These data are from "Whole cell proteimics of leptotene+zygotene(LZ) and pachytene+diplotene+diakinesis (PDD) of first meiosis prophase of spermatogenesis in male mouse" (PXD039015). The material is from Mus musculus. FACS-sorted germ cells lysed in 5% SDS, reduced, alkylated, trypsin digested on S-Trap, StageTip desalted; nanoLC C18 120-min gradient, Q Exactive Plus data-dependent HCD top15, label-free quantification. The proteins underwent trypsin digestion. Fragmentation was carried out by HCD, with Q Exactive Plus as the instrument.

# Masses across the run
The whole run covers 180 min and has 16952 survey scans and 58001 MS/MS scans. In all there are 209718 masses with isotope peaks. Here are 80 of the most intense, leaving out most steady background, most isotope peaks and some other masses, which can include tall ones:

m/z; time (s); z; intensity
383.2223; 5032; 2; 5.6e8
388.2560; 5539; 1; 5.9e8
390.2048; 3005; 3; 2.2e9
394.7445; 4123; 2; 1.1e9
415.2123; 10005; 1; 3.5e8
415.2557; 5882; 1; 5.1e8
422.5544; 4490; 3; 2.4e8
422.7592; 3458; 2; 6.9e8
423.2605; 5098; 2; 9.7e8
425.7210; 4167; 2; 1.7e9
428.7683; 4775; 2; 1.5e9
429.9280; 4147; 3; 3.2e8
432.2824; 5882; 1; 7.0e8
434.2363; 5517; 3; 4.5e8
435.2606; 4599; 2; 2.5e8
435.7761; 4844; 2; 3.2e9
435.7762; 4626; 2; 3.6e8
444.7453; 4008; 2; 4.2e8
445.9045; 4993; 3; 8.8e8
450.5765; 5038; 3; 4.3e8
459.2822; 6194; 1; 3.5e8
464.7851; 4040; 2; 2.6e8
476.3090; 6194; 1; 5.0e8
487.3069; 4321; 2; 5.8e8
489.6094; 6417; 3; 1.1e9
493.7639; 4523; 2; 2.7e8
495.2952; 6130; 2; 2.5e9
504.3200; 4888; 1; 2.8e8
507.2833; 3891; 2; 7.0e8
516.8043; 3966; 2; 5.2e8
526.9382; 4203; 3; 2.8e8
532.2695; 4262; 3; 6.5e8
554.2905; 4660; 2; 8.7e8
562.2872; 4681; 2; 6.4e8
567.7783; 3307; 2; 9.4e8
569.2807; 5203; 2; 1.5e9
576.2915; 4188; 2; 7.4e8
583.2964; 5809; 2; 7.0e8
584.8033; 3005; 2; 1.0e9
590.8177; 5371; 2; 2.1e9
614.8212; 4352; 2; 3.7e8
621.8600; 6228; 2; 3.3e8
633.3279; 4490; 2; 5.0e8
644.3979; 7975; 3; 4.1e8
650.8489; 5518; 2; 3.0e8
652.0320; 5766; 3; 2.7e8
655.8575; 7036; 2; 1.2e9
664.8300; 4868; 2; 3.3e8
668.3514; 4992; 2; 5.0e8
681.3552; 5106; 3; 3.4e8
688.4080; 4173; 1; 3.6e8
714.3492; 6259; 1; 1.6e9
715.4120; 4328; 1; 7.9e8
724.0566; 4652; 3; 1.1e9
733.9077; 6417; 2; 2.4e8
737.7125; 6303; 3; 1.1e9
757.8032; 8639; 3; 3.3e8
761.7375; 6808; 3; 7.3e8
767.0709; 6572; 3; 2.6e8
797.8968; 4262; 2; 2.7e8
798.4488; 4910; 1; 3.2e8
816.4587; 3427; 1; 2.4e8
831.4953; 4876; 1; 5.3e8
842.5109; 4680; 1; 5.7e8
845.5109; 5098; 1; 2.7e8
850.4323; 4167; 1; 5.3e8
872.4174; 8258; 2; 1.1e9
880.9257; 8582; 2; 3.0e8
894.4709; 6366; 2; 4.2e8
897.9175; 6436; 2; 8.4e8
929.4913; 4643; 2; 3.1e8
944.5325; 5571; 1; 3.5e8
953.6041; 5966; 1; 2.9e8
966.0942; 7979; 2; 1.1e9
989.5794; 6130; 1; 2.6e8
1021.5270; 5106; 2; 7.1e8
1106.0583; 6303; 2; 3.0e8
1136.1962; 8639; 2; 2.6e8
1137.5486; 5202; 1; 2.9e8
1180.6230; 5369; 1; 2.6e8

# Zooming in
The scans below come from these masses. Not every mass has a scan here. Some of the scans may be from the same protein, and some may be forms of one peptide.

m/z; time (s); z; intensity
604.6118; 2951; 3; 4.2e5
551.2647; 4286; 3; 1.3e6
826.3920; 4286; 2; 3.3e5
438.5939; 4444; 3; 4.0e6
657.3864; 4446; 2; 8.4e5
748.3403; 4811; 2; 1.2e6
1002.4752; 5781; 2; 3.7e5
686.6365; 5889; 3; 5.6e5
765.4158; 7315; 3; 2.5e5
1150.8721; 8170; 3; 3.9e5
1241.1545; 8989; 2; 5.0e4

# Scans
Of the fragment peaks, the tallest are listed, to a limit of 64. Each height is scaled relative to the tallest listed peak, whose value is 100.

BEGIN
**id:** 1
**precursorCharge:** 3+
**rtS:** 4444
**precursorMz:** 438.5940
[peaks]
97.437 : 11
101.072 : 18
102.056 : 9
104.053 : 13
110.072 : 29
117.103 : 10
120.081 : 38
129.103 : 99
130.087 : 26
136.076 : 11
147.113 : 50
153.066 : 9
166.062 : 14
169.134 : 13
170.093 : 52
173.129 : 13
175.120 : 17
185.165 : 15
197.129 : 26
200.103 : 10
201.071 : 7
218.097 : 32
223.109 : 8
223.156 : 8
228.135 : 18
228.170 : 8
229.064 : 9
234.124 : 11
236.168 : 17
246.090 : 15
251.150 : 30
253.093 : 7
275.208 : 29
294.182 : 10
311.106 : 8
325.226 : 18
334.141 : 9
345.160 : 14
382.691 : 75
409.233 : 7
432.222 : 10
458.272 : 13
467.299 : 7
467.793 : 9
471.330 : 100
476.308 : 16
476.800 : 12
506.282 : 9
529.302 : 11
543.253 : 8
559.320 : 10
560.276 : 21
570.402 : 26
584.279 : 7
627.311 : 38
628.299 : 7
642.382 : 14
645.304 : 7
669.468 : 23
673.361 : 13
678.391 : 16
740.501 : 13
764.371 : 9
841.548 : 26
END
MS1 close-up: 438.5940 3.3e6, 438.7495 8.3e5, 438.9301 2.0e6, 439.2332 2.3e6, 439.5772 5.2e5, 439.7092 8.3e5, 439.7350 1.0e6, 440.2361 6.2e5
Sequences that fit: {"NMVQTAVVPVKK": "99%"}
From: Nuclear inhibitor of protein phosphatase 1 (Ppp1r8, Q8R3G1)
Identified fragments:
| m/z | ion |
|---|---|
| 101.07 | imm. Q |
| 104.05 | imm. M |
| 129.10 | y1-H2O |
| 130.09 | y1-NH3 |
| 147.11 | y1 |
| 218.10 | a2 |
| 229.06 | b2-NH3 |
| 236.17 | y4(2+) |
| 246.09 | b2 |
| 275.21 | y2 |
| 325.23 | internal PVK |
| 345.16 | b3 |
| 471.33 | y4 |
| 476.31 | y9-H2O(2+) |
| 476.80 | y9-NH3(2+) |
| 570.40 | y5 |
| 645.30 | b6 |
| 669.47 | y6 |
| 740.50 | y7 |
| 841.55 | y8 |

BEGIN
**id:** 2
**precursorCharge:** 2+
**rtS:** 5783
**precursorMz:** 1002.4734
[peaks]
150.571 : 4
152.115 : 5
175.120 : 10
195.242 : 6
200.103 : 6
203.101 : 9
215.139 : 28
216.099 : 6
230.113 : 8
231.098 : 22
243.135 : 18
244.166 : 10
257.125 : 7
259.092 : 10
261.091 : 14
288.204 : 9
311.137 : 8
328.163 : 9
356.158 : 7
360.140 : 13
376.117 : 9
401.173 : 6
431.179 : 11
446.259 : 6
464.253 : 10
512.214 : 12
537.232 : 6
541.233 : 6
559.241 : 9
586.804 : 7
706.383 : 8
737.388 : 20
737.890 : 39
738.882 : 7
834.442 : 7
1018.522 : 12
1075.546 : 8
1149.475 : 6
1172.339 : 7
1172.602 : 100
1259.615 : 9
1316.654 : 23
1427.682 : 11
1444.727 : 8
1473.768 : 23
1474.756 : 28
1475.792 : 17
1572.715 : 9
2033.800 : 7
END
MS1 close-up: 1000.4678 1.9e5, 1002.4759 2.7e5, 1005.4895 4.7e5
Sequences that fit: not identified

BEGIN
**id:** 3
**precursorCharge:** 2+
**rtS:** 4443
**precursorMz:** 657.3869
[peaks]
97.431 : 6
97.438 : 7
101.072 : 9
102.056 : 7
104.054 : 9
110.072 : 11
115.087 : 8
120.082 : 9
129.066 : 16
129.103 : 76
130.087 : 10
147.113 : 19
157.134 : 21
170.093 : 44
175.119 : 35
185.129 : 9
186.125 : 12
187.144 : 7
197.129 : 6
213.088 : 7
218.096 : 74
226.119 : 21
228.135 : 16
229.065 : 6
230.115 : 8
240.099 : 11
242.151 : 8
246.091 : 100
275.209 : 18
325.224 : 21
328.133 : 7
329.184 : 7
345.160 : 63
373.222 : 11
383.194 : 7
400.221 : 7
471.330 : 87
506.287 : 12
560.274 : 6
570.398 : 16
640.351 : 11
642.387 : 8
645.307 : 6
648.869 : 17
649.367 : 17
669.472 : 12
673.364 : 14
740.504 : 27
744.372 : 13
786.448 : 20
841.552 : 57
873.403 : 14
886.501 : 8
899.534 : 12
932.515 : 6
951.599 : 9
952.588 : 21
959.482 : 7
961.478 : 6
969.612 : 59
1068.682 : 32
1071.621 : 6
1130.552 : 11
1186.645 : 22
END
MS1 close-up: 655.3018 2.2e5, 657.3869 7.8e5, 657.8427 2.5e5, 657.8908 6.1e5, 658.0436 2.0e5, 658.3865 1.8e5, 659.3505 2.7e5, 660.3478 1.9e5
Same neutral mass as scan 1, in a different charge state and at about the same time. Recurring here: that scan's b6, y1, y2, y4, y5, y6, y7 and y8.
Sequences that fit: {"NMVQTAVVPVKK": "99%"}
From: Nuclear inhibitor of protein phosphatase 1 (Ppp1r8, Q8R3G1)
Identified fragments:
| m/z | ion |
|---|---|
| 101.07 | imm. Q |
| 104.05 | imm. M |
| 129.10 | y1-H2O |
| 130.09 | y1-NH3 |
| 147.11 | y1 |
| 197.13 | internal VP |
| 218.10 | a2 |
| 228.14 | internal VQ |
| 229.07 | b2-NH3 |
| 230.12 | internal QT |
| 246.09 | b2 |
| 275.21 | y2 |
| 325.22 | internal PVK |
| 328.13 | b3-NH3 |
| 345.16 | b3 |
| 400.22 | internal VQTA |
| 471.33 | y4 |
| 570.40 | y5 |
| 645.31 | b6 |
| 648.87 | parent-NH3(2+) |
| 649.37 | parent-NH3(2+) isotope |
| 669.47 | y6 |
| 740.50 | y7 |
| 744.37 | b7 |
| 841.55 | y8 |
| 951.60 | y9-H2O |
| 952.59 | y9-NH3 |
| 969.61 | y9 |
| 1068.68 | y10 |
Further peaks fit a co-eluting peptide: AISGLEQDQPTR (2+, m/z 657.84): y1 175.12, b2 185.13, b4 329.18, y3 373.22, y7 873.40, y10 1130.55

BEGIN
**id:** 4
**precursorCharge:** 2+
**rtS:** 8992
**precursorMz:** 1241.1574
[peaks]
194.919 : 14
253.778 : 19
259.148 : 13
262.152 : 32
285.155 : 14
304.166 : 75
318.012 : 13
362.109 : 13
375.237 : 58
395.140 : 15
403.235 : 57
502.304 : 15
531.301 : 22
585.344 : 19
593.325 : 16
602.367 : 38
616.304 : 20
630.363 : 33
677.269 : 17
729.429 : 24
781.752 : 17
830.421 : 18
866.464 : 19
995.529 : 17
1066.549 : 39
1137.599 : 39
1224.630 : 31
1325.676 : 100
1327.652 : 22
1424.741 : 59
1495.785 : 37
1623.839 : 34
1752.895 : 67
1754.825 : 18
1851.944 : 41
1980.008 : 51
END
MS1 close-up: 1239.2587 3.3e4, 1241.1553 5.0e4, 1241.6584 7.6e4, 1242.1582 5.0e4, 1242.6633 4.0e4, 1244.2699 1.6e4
Sequences that fit: {"GVFVVGAVEQAVTSAAETYQVLSR": "99%"}
From: Kinesin-like protein KIF15 (Kif15, Q6P9L6)
Identified fragments:
| m/z | ion |
|---|---|
| 262.15 | y2 |
| 304.17 | b3 |
| 375.24 | y3 |
| 403.24 | b4 |
| 502.30 | b5 |
| 585.34 | y5-NH3 |
| 602.37 | y5 |
| 630.36 | b7 |
| 729.43 | b8 |
| 866.46 | y7 |
| 995.53 | y8 |
| 1066.55 | y9 |
| 1137.60 | y10 |
| 1224.63 | y11 |
| 1325.68 | y12 |
| 1424.74 | y13 |
| 1495.79 | y14 |
| 1623.84 | y15 |
| 1752.90 | y16 |
| 1851.94 | y17 |
| 1980.01 | y19 |

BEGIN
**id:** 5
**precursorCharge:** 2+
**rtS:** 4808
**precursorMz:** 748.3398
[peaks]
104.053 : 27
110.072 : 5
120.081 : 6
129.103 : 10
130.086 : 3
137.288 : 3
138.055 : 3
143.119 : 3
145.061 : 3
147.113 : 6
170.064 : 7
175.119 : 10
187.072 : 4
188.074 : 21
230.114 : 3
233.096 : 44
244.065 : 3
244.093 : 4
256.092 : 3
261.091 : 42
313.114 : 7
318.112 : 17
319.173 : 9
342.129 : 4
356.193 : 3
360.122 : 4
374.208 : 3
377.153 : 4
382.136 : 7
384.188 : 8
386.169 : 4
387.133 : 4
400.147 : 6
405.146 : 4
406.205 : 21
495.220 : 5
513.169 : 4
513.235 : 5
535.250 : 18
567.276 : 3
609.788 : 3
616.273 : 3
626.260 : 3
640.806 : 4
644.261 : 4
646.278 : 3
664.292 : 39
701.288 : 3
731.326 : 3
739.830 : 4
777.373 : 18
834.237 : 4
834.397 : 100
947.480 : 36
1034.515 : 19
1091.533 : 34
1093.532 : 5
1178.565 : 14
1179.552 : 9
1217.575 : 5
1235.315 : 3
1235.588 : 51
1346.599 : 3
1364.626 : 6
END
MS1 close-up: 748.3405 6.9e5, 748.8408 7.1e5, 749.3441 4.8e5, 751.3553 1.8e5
Sequences that fit: {"MEGSGSLGLEESGSR": "99%"}
From: Nuclear inhibitor of protein phosphatase 1 (Ppp1r8, Q8R3G1)
Identified fragments:
| m/z | ion |
|---|---|
| 104.05 | imm. M |
| 145.06 | internal GS |
| 175.12 | y1 |
| 187.07 | internal EG |
| 233.10 | a2 |
| 261.09 | b2 |
| 318.11 | b3 |
| 319.17 | y3 |
| 387.13 | b4-H2O |
| 405.15 | b4 |
| 406.21 | y4 |
| 535.25 | y5 |
| 609.79 | y13-NH3(2+) |
| 646.28 | y6-H2O |
| 664.29 | y6 |
| 701.29 | b8-H2O |
| 739.83 | parent-NH3(2+) |
| 777.37 | y7 |
| 834.40 | y8 |
| 947.48 | y9 |
| 1034.52 | y10 |
| 1091.53 | y11 |
| 1178.57 | y12 |
| 1217.58 | y13-H2O |
| 1235.59 | y13 |
| 1364.63 | y14 |

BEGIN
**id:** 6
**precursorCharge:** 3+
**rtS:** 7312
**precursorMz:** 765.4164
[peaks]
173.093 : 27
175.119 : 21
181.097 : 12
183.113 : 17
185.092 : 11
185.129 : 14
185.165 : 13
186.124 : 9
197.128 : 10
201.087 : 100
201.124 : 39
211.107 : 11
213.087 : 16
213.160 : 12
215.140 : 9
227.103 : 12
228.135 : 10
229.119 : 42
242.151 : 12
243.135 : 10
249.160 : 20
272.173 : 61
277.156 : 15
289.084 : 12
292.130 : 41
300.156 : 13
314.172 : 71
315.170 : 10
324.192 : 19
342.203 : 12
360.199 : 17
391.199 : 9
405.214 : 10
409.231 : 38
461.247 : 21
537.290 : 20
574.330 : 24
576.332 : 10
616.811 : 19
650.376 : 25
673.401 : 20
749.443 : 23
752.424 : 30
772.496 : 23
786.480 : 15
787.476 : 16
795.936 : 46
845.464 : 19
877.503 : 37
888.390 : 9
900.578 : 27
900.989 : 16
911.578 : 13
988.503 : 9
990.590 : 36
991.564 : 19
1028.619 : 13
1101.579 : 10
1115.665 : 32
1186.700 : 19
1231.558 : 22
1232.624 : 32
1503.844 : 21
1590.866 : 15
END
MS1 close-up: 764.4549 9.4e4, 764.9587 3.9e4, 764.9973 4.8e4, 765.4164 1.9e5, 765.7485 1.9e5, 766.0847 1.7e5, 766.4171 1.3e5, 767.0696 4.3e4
Sequences that fit: {"AELYQVSPDSTLLQVLQHPR": "99%"}
From: Tetratricopeptide repeat protein 4 (Ttc4, Q8R3H9)
Identified fragments:
| m/z | ion |
|---|---|
| 173.09 | a2 |
| 175.12 | y1 |
| 185.09 | internal SP |
| 185.17 | internal VL-CO |
| 197.13 | internal TL-H2O |
| 201.09 | b2 |
| 213.09 | internal PD |
| 213.16 | internal VL |
| 215.14 | internal TL |
| 228.14 | internal QV |
| 242.15 | internal LQ |
| 243.14 | internal EL |
| 249.16 | internal LY-CO |
| 272.17 | y2 |
| 277.16 | internal LY |
| 292.13 | internal YQ |
| 314.17 | b3 |
| 315.17 | internal QVS |
| 391.20 | internal YQV |
| 405.21 | internal LYQ |
| 409.23 | y3 |
| 537.29 | y4 |
| 650.38 | y5 |
| 749.44 | y6 |
| 752.42 | y13(2+) |
| 795.94 | y14(2+) |
| 845.46 | y15(2+) |
| 877.50 | y7 |
| 900.99 | y16-NH3(2+) |
| 990.59 | y8 |
| 1186.70 | y10-H2O |
| 1503.84 | y13 |
| 1590.87 | y14 |

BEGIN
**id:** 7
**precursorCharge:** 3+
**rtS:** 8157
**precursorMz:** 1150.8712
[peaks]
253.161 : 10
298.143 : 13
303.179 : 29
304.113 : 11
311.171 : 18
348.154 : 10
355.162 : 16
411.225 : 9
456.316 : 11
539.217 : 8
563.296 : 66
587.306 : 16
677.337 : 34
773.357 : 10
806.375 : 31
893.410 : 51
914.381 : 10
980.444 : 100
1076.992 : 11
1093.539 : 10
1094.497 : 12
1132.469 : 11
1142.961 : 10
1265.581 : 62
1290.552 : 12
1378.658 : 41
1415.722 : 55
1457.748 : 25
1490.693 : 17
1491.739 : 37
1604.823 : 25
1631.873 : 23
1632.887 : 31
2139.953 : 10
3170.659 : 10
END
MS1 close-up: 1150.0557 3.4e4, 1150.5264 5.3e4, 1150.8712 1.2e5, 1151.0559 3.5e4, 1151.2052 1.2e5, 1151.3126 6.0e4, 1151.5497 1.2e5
Sequences that fit: {"LVSESAGEDEDSASNGPAEILLDGLSSENPYGAR selected as M+1": "75%", "LVSESAGEDEDSASN[+0.9840]GPAEILLDGLSSENPYGAR": "15%"}
The 1 Da shift has two readings: isotope or deamidation.
From: Tetratricopeptide repeat protein 4 (Ttc4, Q8R3H9)
Identified fragments, assuming the first:
| m/z | ion |
|---|---|
| 298.14 | internal PAE |
| 303.18 | y3 |
| 304.11 | internal SES |
| 355.16 | internal GPAE |
| 411.23 | b4-H2O |
| 563.30 | y5 |
| 587.31 | b6 |
| 677.34 | y6 |
| 773.36 | b8 |
| 806.38 | y7 |
| 893.41 | y8 |
| 980.44 | y9 |
| 1093.54 | y10 |
| 1132.47 | b11 |
| 1265.58 | y12 |
| 1290.55 | b13 |
| 1378.66 | y13 |
| 1491.74 | y14 |
| 1604.82 | y15 |

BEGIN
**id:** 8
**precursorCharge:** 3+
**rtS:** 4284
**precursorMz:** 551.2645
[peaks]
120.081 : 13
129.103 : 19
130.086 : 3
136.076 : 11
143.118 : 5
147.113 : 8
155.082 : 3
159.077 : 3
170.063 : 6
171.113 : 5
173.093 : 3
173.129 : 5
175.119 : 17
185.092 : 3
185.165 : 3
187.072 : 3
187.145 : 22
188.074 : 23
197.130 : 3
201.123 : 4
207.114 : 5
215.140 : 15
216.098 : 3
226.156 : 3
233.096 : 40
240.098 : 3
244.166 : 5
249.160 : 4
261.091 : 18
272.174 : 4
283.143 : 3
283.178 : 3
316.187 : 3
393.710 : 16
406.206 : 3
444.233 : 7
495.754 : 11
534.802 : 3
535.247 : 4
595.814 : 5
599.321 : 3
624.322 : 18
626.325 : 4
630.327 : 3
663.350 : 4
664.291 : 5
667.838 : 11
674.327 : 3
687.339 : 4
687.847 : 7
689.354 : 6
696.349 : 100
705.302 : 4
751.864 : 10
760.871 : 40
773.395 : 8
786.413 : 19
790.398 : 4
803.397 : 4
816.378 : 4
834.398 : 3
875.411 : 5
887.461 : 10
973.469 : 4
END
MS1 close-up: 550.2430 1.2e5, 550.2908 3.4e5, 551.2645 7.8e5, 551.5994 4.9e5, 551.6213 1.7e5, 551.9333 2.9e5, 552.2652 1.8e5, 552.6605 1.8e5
Sequences that fit: {"MEGSGSLGLEESGSRR": "90%"}
From: Nuclear inhibitor of protein phosphatase 1 (Ppp1r8, Q8R3G1)
Identified fragments:
| m/z | ion |
|---|---|
| 143.12 | internal LG-CO |
| 159.08 | internal EG-CO |
| 171.11 | internal LG |
| 173.13 | internal SL-CO |
| 175.12 | y1 |
| 187.07 | internal EG |
| 201.12 | internal SL |
| 233.10 | a2 |
| 261.09 | b2 |
| 495.75 | y9(2+) |
| 595.81 | y11(2+) |
| 624.32 | y12(2+) |
| 667.84 | y13(2+) |
| 674.33 | y6-NH3 |
| 687.34 | y14-H2O(2+) |
| 696.35 | y14(2+) |
| 751.86 | y15-H2O(2+) |
| 760.87 | y15(2+) |
| 973.47 | y9-NH3 |

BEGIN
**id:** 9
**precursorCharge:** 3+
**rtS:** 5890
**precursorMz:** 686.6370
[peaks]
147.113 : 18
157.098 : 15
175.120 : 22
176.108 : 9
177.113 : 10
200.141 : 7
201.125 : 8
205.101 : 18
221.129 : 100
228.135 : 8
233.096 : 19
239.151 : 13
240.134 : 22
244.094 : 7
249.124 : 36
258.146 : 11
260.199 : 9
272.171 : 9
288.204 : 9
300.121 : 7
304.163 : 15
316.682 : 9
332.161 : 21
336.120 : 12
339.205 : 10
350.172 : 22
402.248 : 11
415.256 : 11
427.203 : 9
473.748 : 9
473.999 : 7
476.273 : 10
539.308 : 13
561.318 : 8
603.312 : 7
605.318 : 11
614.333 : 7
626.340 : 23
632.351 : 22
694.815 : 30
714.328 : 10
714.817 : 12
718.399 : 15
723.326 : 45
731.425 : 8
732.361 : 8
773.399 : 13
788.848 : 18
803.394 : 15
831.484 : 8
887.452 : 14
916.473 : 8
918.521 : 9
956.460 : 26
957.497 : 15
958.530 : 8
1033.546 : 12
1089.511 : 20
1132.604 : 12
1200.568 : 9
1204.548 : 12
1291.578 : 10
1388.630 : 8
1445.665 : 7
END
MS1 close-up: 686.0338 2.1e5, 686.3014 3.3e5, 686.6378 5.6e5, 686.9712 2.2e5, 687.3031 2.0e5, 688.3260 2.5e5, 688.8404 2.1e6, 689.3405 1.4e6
Sequences that fit: {"TFTMMGPSDSDNFSHNLR selected as M+1": "99%"}
From: Kinesin-like protein KIF15 (Kif15, Q6P9L6)
Identified fragments:
| m/z | ion |
|---|---|
| 175.12 | y1 |
| 200.14 | internal NL-CO |
| 205.10 | internal TM-CO |
| 221.13 | a2 |
| 228.14 | internal NL |
| 233.10 | internal TM |
| 249.12 | b2 |
| 288.20 | y2 |
| 300.12 | internal PSD |
| 332.16 | b3-H2O |
| 350.17 | b3 |
| 402.25 | y3 |
| 539.31 | y4 |
| 626.34 | y5 |
| 694.82 | y12(2+) |
| 714.33 | y13-H2O(2+) |
| 714.82 | y13-NH3(2+) |
| 723.33 | y13(2+) |
| 773.40 | y6 |
| 788.85 | y14(2+) |
| 887.45 | y7 |
| 1089.51 | y9 |
| 1204.55 | y10 |
| 1291.58 | y11 |
| 1388.63 | y12 |
| 1445.67 | y13 |

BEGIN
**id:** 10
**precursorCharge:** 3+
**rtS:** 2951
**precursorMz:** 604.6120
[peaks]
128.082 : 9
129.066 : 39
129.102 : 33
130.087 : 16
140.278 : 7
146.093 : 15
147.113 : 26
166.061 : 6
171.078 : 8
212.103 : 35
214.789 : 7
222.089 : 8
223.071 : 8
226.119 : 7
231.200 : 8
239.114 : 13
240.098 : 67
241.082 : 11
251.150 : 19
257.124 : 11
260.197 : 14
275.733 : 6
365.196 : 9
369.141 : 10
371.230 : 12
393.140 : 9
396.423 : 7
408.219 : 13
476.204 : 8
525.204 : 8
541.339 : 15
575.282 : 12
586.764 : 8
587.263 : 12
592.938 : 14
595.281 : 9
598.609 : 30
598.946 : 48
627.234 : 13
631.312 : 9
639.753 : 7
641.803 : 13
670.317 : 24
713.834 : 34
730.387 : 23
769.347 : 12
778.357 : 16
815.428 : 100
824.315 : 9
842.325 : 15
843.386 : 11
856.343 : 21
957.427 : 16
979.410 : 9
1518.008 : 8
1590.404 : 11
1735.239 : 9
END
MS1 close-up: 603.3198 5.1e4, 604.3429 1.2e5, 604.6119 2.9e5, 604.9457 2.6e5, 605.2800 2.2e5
Sequences that fit: {"QQESGDQSHPDSQQLK": "90%"}
From: Kinesin-like protein KIF15 (Kif15, Q6P9L6)
Identified fragments:
| m/z | ion |
|---|---|
| 129.10 | y1-H2O |
| 130.09 | y1-NH3 |
| 147.11 | y1 |
| 239.11 | b2-H2O |
| 240.10 | b2-NH3 |
| 257.12 | b2 |
| 260.20 | y2 |
| 369.14 | b3-NH3 |
| 371.23 | y3-NH3 |
| 408.22 | y7(2+) |
| 575.28 | y10-H2O(2+) |
| 598.61 | parent-H2O(3+) |
| 598.95 | parent-H2O(3+) isotope |
| 627.23 | b6-H2O |
| 639.75 | b12-H2O(2+) |
| 641.80 | y11(2+) |
| 670.32 | y12(2+) |
| 713.83 | y13(2+) |
| 769.35 | y14-H2O(2+) |
| 778.36 | y14(2+) |
| 815.43 | y7 |
| 842.33 | b8-H2O |

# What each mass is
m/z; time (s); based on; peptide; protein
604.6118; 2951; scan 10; QQESGDQSHPDSQQLK; Kif15
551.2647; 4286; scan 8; MEGSGSLGLEESGSRR; Ppp1r8
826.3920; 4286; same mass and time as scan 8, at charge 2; MEGSGSLGLEESGSRR; Ppp1r8
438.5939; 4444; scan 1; NMVQTAVVPVKK; Ppp1r8
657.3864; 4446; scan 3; NMVQTAVVPVKK; Ppp1r8
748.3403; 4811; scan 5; MEGSGSLGLEESGSR; Ppp1r8
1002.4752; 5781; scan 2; not assigned; -
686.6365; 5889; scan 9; TFTMMGPSDSDNFSHNLR selected as M+1; Kif15
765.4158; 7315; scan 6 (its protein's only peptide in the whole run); AELYQVSPDSTLLQVLQHPR; Ttc4 (rests on one peptide)
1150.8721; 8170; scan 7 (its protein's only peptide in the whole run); LVSESAGEDEDSASNGPAEILLDGLSSENPYGAR selected as M+1 (uncertain); Ttc4 (rests on one peptide)
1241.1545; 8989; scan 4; GVFVVGAVEQAVTSAAETYQVLSR; Kif15

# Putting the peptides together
- Scans 1, 3, 5 and 8: 3 peptides of Nuclear inhibitor of protein phosphatase 1 (Ppp1r8, Q8R3G1). These scans cover residues 224-235 and 238-253 of its 351 residues.
- Scans 4, 9 and 10: 3 peptides of Kinesin-like protein KIF15 (Kif15, Q6P9L6). These scans cover residues 116-133, 194-217 and 1228-1243 of its 1387 residues.
- Scans 6 and 7: 2 peptides of Tetratricopeptide repeat protein 4 (Ttc4, Q8R3H9). These scans cover residues 233-266 and 336-355 of its 386 residues.